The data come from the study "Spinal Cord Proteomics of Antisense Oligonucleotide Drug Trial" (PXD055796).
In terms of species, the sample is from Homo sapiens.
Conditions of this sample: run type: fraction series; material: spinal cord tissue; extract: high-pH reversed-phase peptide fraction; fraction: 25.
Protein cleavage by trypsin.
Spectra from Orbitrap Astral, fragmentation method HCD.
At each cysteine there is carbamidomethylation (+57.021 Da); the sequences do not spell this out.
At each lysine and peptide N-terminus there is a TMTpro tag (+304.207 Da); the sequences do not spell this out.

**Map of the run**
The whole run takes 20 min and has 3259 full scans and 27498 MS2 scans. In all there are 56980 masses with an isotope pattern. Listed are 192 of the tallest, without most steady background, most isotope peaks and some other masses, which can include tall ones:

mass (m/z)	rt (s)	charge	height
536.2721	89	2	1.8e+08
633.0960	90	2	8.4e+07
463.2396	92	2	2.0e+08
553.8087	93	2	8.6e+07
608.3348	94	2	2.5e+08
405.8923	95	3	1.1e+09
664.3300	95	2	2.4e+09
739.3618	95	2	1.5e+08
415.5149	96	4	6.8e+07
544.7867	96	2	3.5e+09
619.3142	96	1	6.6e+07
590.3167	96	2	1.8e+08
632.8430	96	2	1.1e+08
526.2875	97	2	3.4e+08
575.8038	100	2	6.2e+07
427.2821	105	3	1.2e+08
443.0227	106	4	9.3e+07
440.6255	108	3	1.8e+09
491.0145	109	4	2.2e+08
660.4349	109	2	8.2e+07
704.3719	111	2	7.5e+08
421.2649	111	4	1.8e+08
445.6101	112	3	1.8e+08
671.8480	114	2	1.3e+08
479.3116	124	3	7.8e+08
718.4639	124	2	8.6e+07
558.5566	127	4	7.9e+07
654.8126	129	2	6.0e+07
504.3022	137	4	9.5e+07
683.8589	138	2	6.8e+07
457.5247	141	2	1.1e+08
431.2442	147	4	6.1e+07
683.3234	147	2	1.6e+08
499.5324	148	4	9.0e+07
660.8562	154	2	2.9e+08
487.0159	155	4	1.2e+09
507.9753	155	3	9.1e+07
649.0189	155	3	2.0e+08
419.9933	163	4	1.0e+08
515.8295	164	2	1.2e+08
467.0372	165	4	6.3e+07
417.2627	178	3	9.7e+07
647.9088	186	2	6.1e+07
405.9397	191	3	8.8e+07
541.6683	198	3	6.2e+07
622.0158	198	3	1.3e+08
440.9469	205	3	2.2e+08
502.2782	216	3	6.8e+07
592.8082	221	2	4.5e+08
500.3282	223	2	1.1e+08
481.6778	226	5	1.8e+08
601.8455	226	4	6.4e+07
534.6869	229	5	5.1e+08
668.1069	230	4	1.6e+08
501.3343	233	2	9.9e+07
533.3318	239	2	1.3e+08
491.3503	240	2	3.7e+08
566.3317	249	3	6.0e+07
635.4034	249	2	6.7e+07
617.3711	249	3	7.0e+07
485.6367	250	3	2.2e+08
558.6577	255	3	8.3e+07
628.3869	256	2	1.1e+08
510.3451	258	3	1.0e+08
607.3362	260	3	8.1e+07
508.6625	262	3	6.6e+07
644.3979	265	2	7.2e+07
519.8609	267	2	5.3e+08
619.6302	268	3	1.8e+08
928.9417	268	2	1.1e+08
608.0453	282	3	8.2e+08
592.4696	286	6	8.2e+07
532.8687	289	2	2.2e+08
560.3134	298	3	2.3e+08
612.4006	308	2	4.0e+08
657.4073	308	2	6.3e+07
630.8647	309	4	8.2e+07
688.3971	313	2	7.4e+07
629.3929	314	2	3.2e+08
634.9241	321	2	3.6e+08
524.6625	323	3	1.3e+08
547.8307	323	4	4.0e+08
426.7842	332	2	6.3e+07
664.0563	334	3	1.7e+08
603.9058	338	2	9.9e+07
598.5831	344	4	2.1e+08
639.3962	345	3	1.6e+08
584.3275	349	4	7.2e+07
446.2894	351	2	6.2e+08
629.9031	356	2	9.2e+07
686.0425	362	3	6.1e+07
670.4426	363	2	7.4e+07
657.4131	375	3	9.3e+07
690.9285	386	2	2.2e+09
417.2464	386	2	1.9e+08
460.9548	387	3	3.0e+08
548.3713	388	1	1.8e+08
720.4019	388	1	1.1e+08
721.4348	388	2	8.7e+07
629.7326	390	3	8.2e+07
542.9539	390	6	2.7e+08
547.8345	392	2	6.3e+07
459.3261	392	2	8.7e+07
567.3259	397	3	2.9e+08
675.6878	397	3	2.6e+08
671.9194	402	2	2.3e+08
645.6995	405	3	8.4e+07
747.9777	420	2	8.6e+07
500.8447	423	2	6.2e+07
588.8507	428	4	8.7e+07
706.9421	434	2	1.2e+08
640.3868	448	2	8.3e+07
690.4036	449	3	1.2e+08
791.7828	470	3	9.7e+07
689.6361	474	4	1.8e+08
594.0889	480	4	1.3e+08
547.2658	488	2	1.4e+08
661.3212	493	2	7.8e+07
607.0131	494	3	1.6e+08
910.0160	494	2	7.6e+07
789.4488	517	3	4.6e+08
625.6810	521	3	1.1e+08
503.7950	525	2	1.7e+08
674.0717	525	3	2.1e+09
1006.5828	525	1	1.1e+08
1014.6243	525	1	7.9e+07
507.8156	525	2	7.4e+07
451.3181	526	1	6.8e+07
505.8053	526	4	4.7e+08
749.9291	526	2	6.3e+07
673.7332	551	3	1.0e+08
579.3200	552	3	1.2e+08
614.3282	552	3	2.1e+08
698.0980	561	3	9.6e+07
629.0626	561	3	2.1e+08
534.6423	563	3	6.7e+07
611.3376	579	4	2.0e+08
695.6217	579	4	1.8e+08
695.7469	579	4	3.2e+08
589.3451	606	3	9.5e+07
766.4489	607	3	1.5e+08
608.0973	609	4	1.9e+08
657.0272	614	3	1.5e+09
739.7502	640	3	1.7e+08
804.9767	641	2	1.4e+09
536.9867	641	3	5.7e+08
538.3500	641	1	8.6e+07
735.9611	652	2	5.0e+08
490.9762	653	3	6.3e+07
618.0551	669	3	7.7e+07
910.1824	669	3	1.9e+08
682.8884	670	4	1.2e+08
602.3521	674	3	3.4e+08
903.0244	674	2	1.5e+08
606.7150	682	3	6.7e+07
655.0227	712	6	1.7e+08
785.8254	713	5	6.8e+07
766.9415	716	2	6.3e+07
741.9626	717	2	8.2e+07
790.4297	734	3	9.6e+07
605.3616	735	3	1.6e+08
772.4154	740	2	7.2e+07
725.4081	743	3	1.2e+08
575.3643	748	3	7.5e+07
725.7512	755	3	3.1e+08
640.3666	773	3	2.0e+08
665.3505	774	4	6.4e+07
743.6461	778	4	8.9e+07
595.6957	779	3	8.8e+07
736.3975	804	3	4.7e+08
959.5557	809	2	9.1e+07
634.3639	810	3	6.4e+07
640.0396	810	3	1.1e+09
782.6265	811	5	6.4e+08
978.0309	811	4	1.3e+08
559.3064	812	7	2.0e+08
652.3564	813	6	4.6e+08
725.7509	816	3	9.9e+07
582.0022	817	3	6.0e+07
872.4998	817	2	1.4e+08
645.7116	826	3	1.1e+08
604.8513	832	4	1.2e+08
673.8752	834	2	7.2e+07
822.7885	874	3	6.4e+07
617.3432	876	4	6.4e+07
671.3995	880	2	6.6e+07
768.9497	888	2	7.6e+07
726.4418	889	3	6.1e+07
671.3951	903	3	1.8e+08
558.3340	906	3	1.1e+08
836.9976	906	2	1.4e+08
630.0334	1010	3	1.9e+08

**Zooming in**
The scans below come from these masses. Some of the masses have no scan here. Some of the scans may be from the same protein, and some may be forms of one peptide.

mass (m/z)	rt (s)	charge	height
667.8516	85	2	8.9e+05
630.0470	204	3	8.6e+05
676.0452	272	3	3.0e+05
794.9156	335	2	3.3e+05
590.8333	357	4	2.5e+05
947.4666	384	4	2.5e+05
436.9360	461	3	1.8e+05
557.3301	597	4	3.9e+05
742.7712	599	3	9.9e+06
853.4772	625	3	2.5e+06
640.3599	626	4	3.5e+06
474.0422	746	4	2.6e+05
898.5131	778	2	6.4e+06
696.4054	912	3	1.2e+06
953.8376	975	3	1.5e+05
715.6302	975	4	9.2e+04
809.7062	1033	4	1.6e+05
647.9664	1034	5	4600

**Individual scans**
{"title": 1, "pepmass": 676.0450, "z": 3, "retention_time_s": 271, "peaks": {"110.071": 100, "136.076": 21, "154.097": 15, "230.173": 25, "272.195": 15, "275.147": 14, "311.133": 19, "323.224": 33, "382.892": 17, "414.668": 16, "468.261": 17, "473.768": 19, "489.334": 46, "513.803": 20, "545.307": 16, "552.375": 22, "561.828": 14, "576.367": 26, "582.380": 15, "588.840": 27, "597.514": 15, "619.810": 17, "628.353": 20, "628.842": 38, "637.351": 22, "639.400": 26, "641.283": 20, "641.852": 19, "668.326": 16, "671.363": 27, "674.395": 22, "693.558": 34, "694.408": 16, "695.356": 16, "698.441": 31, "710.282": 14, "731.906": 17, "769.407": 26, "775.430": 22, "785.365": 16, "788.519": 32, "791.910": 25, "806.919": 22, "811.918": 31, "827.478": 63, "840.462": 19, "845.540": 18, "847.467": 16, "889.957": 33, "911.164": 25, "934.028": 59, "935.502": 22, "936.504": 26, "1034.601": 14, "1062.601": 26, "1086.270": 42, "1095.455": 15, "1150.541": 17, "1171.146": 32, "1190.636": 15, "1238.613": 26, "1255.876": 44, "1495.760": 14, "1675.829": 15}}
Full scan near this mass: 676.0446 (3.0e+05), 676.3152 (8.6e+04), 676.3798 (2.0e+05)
Possible peptides:
1. ALSVLGCGHTSSTK (0.99)
What each peak is: imm(H) (110.071); y6-H2O++ (473.768); b2 (489.334); b3 (576.367); y9++ (619.810); y3 (639.400); b10-H2O++ (641.852); y12++ (769.407); b5 (788.519); y5 (827.478); b6 (845.540); a8 (1034.601); b8 (1062.601); y9 (1238.613)

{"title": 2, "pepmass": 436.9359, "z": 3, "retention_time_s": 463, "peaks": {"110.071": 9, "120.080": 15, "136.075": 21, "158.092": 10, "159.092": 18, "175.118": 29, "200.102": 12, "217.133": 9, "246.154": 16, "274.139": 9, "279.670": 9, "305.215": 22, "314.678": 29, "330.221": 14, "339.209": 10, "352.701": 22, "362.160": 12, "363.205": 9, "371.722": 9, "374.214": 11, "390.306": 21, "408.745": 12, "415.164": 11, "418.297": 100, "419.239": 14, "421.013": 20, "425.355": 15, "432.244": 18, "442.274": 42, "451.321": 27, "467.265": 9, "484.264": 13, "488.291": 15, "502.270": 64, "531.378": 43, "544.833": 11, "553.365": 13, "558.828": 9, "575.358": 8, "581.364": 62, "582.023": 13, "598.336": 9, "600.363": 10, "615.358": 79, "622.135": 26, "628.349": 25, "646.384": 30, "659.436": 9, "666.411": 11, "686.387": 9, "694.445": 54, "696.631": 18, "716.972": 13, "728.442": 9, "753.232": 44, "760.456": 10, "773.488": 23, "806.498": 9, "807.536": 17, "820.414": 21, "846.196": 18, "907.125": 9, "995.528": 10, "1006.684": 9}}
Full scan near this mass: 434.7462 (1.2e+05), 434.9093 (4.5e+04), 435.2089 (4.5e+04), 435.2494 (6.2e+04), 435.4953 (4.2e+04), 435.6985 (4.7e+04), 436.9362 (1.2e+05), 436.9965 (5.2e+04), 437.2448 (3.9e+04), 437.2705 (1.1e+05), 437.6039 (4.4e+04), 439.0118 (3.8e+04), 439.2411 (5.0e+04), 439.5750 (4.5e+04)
Possible peptides:
1. LYILQQAR (0.99)
What each peak is: imm(Y) (136.075); y1-NH3 (158.092); y1 (175.118); y2 (246.154); tag ion (305.215); y3 (374.214); a1 (390.306); b1 (418.297); y4-H2O (484.264); y4 (502.270); a2 (553.365); b2 (581.364); y5-NH3 (598.336); y5 (615.358); b3 (694.445); y6 (728.442); b4 (807.536)

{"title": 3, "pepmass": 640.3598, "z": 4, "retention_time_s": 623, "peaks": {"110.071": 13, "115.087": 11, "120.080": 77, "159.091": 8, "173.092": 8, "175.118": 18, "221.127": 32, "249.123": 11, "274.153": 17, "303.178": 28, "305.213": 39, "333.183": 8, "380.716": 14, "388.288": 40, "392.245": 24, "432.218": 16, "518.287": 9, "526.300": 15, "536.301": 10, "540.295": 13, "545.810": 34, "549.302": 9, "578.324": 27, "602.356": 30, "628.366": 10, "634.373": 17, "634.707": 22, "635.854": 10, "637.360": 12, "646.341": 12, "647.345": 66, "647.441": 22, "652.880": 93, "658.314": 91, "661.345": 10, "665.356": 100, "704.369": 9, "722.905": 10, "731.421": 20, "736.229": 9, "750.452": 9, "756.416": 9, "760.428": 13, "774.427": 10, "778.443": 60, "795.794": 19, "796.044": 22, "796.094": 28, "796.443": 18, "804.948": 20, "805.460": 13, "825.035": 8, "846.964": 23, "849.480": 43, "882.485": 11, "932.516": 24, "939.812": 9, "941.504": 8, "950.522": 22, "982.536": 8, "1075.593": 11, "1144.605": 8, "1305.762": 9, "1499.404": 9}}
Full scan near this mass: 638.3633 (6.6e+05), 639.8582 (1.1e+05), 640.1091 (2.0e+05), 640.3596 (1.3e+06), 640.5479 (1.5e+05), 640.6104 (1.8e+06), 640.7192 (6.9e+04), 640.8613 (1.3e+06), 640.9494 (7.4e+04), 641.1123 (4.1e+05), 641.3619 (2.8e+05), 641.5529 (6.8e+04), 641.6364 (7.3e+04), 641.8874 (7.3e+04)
Possible peptides:
1. SWSLATFR[Deamidated]TLKPEEQR (0.90)
What each peak is: imm(F) (120.080); imm(W) (159.091); internal AT (173.092); y1 (175.118); internal TF-CO (221.127); internal TF (249.123); y2 (303.178); tag ion (305.213); b1 (392.245); y3 (432.218); y6++ (545.810); b2 (578.324); y7++ (602.356); b11+++ (634.373); b11+++ isotope (634.707); prec-H2O++++ (635.854); a3 (637.360); b3-H2O (647.345); internal TLK (647.441); y8++ (652.880); y5 (658.314); b3 (665.356); y9-NH3++ (722.905); y9++ (731.421); b4-H2O (760.428); b4 (778.443); y10-NH3++ (796.443); y10++ (804.948); y11-NH3++ (846.964); b5 (849.480); y12-NH3++ (882.485); b6-H2O (932.516); b6 (950.522); y14-NH3++ (982.536); y15-NH3++ (1075.593)

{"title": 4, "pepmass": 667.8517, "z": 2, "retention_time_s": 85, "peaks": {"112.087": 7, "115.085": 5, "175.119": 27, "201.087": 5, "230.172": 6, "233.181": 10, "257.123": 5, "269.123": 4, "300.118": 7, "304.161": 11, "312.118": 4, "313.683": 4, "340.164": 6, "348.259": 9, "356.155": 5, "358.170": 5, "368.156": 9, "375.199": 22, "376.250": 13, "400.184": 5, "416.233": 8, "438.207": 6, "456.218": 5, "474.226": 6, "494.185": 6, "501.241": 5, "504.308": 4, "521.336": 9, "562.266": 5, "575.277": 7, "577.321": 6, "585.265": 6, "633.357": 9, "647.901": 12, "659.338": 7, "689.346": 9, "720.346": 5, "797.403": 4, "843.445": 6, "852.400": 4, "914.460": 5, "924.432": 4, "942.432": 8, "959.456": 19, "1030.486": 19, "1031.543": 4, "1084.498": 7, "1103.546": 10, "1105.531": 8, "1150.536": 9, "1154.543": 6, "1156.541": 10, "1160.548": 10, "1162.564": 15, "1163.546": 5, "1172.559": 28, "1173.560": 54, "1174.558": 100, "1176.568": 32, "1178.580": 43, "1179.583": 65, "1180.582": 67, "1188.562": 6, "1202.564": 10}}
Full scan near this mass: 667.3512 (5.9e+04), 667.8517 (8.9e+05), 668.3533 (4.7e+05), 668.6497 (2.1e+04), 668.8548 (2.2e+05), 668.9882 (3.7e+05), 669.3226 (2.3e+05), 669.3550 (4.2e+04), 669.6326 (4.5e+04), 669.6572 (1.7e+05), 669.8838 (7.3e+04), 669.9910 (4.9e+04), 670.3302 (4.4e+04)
Possible peptides:
1. AQQQAEAER (0.99)
What each peak is: imm(R-NH3) (112.087); y1 (175.119); y2 (304.161); a1 (348.259); y3-NH3 (358.170); y3 (375.199); b1 (376.250); b2 (504.308); y5 (575.277); prec-NH3++ (659.338); y8-NH3 (942.432); y8 (959.456); b7 (1031.543)

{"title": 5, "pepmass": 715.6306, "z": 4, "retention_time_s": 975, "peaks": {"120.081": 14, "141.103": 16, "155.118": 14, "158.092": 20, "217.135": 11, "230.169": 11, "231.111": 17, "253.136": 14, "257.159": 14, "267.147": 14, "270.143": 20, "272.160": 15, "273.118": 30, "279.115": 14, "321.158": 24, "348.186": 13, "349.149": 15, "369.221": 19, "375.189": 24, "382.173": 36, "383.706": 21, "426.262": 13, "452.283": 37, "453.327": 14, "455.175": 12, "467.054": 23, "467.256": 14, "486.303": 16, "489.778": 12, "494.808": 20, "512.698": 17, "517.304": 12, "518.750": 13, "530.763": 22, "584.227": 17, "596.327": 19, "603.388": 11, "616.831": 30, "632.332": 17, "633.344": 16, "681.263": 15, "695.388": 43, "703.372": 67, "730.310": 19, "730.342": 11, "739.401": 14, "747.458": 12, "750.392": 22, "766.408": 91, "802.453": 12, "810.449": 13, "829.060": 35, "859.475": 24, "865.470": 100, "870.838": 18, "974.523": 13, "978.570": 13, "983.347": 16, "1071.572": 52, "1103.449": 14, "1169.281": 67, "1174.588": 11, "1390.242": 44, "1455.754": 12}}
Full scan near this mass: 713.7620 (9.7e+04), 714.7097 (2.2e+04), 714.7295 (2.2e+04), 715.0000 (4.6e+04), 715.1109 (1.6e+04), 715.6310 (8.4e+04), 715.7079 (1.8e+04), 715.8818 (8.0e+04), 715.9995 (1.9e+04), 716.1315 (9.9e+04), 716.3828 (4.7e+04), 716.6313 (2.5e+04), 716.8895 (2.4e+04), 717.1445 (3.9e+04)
Possible peptides:
1. FQDAVLANSFFIMPATVADATAVR (0.90)
What each peak is: imm(F) (120.081); y1-NH3 (158.092); y2-NH3 (257.159); internal PAT (270.143); internal ATV (272.160); internal ANS (273.118); internal NSF (349.149); internal SFF (382.173); b1 (452.283); y5 (517.304); y6 (632.332); y7 (703.372); b4 (766.408); y8 (802.453); b5 (865.470); y10 (974.523); b6 (978.570); y11 (1071.572)

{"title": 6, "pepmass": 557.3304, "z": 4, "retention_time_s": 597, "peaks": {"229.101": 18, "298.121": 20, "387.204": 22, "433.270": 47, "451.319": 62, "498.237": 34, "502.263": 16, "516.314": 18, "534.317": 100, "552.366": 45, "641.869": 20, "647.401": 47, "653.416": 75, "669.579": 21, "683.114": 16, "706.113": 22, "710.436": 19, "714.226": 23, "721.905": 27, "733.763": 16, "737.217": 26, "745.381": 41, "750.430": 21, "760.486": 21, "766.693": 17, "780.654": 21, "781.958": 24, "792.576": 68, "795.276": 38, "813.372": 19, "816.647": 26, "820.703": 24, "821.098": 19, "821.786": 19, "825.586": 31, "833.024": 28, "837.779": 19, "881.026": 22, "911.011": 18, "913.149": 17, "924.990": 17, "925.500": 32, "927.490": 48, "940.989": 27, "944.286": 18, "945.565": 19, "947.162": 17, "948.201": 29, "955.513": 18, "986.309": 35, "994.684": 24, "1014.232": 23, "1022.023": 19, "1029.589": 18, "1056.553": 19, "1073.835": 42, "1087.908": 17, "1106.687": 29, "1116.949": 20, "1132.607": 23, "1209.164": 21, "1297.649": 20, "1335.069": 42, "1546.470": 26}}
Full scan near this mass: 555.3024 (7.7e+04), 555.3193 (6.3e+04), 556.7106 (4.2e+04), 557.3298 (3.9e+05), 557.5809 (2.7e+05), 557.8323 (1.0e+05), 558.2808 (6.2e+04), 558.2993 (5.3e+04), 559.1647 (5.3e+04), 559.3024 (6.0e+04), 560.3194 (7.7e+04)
Possible peptides:
1. QTIIGQPMSVTITTK (0.99)
What each peak is: b1 (433.270); y1 (451.319); b2-H2O (516.314); b2 (534.317); y2 (552.366); b3 (647.401); y3 (653.416); b4 (760.486); b6 (945.565)

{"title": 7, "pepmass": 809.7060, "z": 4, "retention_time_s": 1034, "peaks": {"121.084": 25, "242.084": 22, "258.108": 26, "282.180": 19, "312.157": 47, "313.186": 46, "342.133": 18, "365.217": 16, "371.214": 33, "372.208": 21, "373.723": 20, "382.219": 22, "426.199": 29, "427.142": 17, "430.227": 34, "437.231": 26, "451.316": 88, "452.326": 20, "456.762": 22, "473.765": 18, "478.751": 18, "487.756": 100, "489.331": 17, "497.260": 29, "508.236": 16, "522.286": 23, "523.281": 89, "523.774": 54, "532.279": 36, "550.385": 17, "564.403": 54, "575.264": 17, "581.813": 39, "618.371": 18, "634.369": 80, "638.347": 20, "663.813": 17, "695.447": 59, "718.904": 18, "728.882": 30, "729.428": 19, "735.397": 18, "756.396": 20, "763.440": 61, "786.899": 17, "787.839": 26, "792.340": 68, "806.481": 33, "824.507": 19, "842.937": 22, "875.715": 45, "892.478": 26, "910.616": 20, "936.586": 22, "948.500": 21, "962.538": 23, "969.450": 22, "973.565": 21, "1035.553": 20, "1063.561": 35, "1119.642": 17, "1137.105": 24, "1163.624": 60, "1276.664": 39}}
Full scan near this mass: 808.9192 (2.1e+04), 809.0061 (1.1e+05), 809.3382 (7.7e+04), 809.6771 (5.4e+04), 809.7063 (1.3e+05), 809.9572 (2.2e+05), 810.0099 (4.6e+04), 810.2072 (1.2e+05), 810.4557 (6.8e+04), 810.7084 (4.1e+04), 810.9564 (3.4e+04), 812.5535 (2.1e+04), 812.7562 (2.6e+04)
Possible peptides:
1. EISQETAVNPVDIVSTLQALQMLK (0.90)
What each peak is: internal PVD (312.157); internal LQA (313.186); internal NPVD (426.199); internal STLQ (430.227); y1 (451.316); y2 (564.403); b3 (634.369); y3 (695.447); y4-NH3 (806.481); y5 (936.586); b7 (1063.561); b9 (1276.664)

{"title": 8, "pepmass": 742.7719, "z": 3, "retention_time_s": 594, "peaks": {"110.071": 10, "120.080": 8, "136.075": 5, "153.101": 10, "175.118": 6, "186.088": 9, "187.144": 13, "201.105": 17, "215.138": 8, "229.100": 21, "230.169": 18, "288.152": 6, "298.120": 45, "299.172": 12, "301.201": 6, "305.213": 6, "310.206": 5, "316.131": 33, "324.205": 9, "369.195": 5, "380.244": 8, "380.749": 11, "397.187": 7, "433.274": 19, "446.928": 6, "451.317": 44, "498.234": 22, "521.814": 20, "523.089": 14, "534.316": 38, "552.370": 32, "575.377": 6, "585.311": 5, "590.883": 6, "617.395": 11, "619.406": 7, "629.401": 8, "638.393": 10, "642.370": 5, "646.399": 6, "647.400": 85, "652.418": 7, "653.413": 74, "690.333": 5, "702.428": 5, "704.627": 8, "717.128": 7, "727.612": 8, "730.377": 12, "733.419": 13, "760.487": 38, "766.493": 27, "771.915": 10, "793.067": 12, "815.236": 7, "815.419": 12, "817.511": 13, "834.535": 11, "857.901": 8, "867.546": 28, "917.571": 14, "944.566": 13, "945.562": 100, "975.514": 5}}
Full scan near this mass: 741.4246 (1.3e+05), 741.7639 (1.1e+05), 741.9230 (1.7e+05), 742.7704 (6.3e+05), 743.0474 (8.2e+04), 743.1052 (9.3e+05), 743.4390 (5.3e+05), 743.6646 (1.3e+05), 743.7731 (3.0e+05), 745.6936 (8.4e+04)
Same neutral mass as scan 6, in a different charge state and at about the same time. Recurring here: that scan's b1, b2, b3, b4, b6, y1, y2 and y3.
Possible peptides:
1. QTIIGQPMSVTITTK (0.99)
What each peak is: internal GQ (186.088); internal TI-CO (187.144); internal PM-CO (201.105); internal TI (215.138); internal PM (229.100); internal SVT (288.152); internal PMS-H2O (298.120); internal IGQ (299.172); tag ion (305.213); internal PMS (316.131); b1 (433.274); y1 (451.317); b2 (534.316); y2 (552.370); a3 (619.406); b3-H2O (629.401); b3 (647.400); y3 (653.413); b4 (760.487); y4 (766.493); b5 (817.511); y5 (867.546); a6 (917.571); b6 (945.562)

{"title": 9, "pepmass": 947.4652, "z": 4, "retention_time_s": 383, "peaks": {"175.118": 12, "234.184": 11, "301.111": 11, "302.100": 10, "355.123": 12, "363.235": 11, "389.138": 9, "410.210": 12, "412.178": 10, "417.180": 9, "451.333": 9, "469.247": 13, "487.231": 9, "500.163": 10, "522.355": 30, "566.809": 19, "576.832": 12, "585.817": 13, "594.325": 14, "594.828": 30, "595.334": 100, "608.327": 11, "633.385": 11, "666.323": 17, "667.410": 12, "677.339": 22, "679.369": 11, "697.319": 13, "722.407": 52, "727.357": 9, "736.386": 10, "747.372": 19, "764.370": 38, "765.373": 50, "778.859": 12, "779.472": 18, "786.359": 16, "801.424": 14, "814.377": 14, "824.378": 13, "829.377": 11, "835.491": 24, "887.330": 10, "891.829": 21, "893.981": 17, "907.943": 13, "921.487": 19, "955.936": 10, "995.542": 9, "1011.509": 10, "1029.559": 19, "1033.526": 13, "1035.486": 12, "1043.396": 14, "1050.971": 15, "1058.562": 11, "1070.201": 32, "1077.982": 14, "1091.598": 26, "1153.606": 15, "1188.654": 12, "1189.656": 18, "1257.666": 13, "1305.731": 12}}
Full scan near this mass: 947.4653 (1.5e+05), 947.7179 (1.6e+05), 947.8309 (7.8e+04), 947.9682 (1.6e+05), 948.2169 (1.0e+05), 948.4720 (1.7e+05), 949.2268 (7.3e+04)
Possible peptides:
1. GEGESPPVN[Deamidated]GTDEAAGATGDAIEPAPPSQGAEAK (0.50)
2. GEGESPPVNGTDEAAGATGDAIEPAPPSQ[Deamidated]GAEAK (0.10)
Too few site-determining ions to place the modification firmly.
What each peak is, assuming the first: y2 (522.355); y9-H2O++ (585.817); y9++ (594.828); y3-H2O (633.385); b4 (677.339); b5 (764.370); y16++ (921.487); y8 (1091.598); y9 (1188.654); y9 isotope (1189.656)

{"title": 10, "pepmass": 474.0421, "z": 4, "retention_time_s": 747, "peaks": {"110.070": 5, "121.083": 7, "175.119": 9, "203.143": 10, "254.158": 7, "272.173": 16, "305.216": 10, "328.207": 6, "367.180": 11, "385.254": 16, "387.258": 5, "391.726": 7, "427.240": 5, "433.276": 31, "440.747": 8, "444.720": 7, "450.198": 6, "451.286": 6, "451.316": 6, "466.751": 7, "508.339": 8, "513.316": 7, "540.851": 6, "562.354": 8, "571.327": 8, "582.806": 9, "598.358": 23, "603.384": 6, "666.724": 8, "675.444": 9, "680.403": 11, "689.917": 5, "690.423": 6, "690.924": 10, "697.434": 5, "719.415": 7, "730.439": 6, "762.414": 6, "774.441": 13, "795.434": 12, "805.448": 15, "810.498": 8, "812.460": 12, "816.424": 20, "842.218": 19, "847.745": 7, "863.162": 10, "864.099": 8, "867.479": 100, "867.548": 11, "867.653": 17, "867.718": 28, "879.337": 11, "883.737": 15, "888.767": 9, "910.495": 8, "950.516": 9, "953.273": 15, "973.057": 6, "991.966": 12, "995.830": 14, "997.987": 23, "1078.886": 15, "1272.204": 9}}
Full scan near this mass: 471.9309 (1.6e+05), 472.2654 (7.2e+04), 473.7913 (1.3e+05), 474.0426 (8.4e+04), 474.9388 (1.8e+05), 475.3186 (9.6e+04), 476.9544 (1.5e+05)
Possible peptides:
1. QLGLLLHDAIQIPR with an M+2 precursor (0.99)
What each peak is: imm(H) (110.070); y1 (175.119); y2 (272.173); tag ion (305.216); y3 (385.254); b1 (433.276); y8-NH3++ (466.751); y4 (513.316); b3 (603.384); y6-NH3 (680.403); b10++ (689.917); b10++ isotope (690.423); b10++ 2nd isotope (690.924); y6 (697.434); y7-NH3 (795.434); b12++ (810.498); y7 (812.460)

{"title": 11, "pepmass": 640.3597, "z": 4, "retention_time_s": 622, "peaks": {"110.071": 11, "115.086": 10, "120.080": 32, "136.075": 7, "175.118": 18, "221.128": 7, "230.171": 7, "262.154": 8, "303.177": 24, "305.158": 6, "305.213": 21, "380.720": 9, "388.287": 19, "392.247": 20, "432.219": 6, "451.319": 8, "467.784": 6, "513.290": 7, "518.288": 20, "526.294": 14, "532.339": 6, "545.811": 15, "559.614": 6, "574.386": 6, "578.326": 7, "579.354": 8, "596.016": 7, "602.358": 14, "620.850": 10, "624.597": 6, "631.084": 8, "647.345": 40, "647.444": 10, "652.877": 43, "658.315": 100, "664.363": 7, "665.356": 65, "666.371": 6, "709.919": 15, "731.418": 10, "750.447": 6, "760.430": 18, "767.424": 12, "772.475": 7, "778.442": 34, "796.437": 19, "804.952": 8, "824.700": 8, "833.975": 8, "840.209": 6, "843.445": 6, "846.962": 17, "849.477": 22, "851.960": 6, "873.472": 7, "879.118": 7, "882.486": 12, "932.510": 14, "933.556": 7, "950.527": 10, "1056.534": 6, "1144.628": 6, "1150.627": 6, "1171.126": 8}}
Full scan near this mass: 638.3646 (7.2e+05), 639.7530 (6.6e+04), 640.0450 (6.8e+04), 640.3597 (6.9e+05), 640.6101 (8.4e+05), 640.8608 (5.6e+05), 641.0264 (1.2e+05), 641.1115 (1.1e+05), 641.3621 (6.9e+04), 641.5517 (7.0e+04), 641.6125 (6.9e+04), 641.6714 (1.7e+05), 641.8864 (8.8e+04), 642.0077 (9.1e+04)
Possible peptides:
1. SWSLATFRTLKPEEQR with an M+1 precursor (0.90)
What each peak is: imm(F) (120.080); y1 (175.118); y2 (303.177); tag ion (305.213); b1 (392.247); y3 (432.219); y6++ (545.811); b2 (578.326); y7++ (602.358); b3-H2O (647.345); internal TLK (647.444); y8++ (652.877); y5 (658.315); b3 (665.356); a4 (750.447); b4-H2O (760.430); b4 (778.442); b5 (849.477); b6-H2O (932.510); b6 (950.527)

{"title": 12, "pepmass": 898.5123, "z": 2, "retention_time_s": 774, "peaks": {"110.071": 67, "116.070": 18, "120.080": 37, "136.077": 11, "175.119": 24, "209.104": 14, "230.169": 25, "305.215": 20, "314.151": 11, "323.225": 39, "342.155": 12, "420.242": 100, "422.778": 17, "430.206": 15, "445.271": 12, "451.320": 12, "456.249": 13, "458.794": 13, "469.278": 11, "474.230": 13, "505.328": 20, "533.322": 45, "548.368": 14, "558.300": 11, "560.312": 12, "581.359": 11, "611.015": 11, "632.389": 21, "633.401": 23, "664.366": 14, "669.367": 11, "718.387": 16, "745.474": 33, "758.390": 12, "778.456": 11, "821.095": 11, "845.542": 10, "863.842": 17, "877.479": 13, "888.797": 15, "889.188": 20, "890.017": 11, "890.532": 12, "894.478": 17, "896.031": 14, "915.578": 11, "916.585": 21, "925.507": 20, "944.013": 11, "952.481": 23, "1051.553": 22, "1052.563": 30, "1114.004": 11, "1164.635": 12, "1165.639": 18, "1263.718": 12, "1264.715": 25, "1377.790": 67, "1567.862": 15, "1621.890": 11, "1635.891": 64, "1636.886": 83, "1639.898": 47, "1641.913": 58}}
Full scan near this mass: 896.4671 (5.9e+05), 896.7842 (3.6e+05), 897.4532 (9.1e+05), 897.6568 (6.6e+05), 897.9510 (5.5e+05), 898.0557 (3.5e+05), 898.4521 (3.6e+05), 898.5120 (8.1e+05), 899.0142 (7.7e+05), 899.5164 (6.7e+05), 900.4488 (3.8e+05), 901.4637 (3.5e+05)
Possible peptides:
1. DIVLVAYSALGSQR (0.99)
What each peak is: imm(Y) (136.077); y1 (175.119); tag ion (305.215); b1 (420.242); y4-NH3 (430.206); a2 (505.328); b2 (533.322); y5 (560.312); b3 (632.389); y7 (718.387); b4 (745.474); prec-NH3++ (890.017); b6 (915.578); y9 (952.481); y10 (1051.553); y11 (1164.635); y12 (1263.718); b13 (1621.890)

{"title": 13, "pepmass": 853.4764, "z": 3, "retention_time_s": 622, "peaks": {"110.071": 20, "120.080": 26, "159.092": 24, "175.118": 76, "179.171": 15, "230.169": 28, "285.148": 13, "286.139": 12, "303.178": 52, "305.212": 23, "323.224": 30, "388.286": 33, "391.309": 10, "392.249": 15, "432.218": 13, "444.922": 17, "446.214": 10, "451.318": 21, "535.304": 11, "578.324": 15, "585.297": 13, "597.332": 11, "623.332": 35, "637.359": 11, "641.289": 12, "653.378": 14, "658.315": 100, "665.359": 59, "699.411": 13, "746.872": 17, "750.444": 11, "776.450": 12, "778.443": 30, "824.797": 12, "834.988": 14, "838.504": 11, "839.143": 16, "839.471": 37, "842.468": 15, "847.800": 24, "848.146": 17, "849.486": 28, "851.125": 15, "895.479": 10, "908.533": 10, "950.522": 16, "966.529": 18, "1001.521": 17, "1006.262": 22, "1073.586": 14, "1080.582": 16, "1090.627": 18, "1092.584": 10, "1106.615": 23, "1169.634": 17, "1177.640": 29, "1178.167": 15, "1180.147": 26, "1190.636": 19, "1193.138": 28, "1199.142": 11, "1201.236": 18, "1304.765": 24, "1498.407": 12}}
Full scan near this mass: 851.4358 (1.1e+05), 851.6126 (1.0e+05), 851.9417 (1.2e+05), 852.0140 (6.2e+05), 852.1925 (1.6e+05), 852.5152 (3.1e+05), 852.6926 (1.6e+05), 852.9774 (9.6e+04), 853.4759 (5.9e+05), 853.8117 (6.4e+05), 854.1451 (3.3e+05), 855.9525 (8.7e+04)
Possible peptides:
1. SWSLATFRTLKPEEQR with an M+1 precursor (0.90)
What each peak is: imm(F) (120.080); imm(W) (159.092); y1 (175.118); y2 (303.178); tag ion (305.212); b1 (392.249); y3 (432.218); b2 (578.324); a3 (637.359); y5-NH3 (641.289); y5 (658.315); b3 (665.359); a4 (750.444); b4 (778.443); b5 (849.486); b6 (950.522); y6-NH3 (1073.586); y6 (1090.627); y8 (1304.765)

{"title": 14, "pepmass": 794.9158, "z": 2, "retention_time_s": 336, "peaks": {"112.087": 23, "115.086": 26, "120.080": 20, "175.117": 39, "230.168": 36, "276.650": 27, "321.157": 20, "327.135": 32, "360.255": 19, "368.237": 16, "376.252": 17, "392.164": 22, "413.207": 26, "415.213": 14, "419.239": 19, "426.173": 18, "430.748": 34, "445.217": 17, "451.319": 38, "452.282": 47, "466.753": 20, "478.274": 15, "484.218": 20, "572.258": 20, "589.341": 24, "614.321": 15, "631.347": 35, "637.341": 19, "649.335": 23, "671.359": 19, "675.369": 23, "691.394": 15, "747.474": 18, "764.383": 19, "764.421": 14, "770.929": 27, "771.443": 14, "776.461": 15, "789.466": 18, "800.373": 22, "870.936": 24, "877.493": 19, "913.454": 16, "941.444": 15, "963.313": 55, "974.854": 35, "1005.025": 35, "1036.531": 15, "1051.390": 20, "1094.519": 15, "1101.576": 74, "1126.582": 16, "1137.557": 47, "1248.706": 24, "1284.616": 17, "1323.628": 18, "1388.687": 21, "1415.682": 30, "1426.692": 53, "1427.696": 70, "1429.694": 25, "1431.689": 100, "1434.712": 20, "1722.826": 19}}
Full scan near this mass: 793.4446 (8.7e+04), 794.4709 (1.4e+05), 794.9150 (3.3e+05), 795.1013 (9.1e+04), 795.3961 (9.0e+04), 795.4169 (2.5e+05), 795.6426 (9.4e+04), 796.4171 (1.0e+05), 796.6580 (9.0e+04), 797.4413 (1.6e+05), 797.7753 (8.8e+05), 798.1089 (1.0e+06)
Possible peptides:
1. FHSLAPMYYR (0.99)
What each peak is: imm(R-NH3) (112.087); imm(F) (120.080); y1 (175.117); y2-NH3 (321.157); b5++ (430.748); b1 (452.282); y3-NH3 (484.218); b2 (589.341); b4-H2O (771.443); b4 (789.466); y6 (800.373); y7 (913.454); y9 (1137.557)

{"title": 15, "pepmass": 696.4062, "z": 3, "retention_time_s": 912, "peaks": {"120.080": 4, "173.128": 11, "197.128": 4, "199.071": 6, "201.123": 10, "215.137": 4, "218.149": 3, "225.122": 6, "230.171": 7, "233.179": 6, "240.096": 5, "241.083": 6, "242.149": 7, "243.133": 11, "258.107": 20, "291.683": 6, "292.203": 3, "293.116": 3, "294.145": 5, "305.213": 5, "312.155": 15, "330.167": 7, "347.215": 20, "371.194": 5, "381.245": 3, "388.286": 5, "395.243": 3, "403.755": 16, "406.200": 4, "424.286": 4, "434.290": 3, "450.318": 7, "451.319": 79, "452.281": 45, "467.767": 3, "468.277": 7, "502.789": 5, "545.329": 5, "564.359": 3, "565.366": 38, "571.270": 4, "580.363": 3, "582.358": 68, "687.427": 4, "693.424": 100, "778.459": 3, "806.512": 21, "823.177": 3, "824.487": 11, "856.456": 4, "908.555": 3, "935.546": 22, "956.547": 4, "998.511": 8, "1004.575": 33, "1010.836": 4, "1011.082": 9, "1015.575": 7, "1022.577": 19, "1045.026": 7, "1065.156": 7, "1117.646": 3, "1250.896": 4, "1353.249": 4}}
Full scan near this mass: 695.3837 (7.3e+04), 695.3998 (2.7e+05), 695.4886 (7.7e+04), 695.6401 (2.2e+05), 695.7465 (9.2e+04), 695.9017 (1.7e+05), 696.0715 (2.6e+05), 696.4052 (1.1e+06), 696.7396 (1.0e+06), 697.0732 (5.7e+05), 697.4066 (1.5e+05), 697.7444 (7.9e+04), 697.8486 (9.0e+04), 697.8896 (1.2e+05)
Possible peptides:
1. FLQLESLQELMK (0.99)
What each peak is: imm(F) (120.080); internal SL-CO (173.128); internal SL (201.123); internal LE-CO (215.137); internal LE-H2O (225.122); internal QE-H2O (240.096); internal LQ (242.149); internal LE (243.133); internal QE (258.107); y2++ (291.683); tag ion (305.213); internal LES-H2O (312.155); internal LES (330.167); internal QLE (371.194); a1 (424.286); y1-NH3 (434.290); y1 (451.319); b1 (452.281); y5-H2O++ (467.767); b2 (565.366); y2 (582.358); b3 (693.424); b4 (806.512); y4 (824.487); b5 (935.546); b6-H2O (1004.575); b6 (1022.577); b7-H2O (1117.646)

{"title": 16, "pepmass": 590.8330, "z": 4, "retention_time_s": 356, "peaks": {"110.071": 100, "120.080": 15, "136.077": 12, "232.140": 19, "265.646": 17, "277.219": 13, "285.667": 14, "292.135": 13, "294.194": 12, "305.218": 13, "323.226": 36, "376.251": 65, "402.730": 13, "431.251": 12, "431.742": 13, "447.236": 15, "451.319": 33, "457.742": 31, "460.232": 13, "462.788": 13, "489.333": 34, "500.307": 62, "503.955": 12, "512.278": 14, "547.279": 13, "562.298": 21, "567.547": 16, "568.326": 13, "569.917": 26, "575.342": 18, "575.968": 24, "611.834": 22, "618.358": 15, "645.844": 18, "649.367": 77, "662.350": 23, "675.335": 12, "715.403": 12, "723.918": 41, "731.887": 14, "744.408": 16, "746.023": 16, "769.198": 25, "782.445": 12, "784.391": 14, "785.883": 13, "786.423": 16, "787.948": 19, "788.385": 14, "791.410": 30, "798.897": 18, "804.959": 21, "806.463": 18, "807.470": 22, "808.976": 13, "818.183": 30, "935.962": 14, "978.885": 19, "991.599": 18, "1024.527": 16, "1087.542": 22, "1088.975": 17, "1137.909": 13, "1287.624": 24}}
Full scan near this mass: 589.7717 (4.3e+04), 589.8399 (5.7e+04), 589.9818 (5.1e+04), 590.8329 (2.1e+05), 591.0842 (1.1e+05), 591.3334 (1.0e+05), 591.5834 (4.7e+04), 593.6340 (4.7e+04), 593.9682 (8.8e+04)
Possible peptides:
1. ALCHQWLRPDLNTK (0.99)
What each peak is: imm(H) (110.071); b1 (376.251); y1 (451.319); b5++ (457.742); b2 (489.333); b3 (649.367); y13+++ (662.350); y9-NH3++ (715.403); y9++ (723.918); b4 (786.423); y10++ (787.948); b10++ (791.410)

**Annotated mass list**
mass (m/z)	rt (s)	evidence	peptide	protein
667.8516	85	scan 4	AQQQAEAER	PLEC
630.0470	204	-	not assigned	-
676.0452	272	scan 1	ALSVLGCGHTSSTK	UBR4
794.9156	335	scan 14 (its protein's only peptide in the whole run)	FHSLAPMYYR	RAB31 (rests on one peptide)
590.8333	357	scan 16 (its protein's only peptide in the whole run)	ALCHQWLRPDLNTK	ZKSCAN8 (rests on one peptide)
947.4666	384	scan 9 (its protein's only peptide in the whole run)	GEGESPPVN[Deamidated]GTDEAAGATGDAIEPAPPSQGAEAK (only a guess)	MARCKSL1, if the peptide is right (rests on one peptide)
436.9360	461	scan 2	LYILQQAR	UTRN
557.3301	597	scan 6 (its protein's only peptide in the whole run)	QTIIGQPMSVTITTK	TRIM2 (rests on one peptide)
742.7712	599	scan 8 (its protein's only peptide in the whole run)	QTIIGQPMSVTITTK	TRIM2 (rests on one peptide)
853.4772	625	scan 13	SWSLATFRTLKPEEQR with an M+1 precursor	PLEC
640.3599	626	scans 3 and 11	SWSLATFR[Deamidated]TLKPEEQR	PLEC
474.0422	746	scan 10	QLGLLLHDAIQIPR with an M+2 precursor	UTRN
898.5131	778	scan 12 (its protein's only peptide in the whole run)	DIVLVAYSALGSQR	AKR1C3 (or a close relative) (rests on one peptide)
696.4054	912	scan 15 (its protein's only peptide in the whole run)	FLQLESLQELMK	GBF1 (rests on one peptide)
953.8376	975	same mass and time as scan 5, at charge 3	FQDAVLANSFFIMPATVADATAVR	UBR4
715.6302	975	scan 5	FQDAVLANSFFIMPATVADATAVR	UBR4
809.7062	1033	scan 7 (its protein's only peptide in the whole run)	EISQETAVNPVDIVSTLQALQMLK	KAT7 (rests on one peptide)
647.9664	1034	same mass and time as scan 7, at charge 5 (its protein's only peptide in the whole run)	EISQETAVNPVDIVSTLQALQMLK	KAT7 (rests on one peptide)

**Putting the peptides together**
- Scans 1 and 5: 2 peptides of E3 ubiquitin-protein ligase UBR4 (UBR4, Q5T4S7). These scans cover residues 273-296 and 3858-3871 of its 5183 residues.
- Scans 2 and 10: 2 peptides of Utrophin (UTRN, P46939). These scans cover residues 2359-2366 and 2990-3003 of its 3433 residues.
- Scans 3, 4, 11 and 13: 2 peptides of Plectin (PLEC, Q15149). These scans cover residues 1045-1060 and 1751-1759 of its 4684 residues.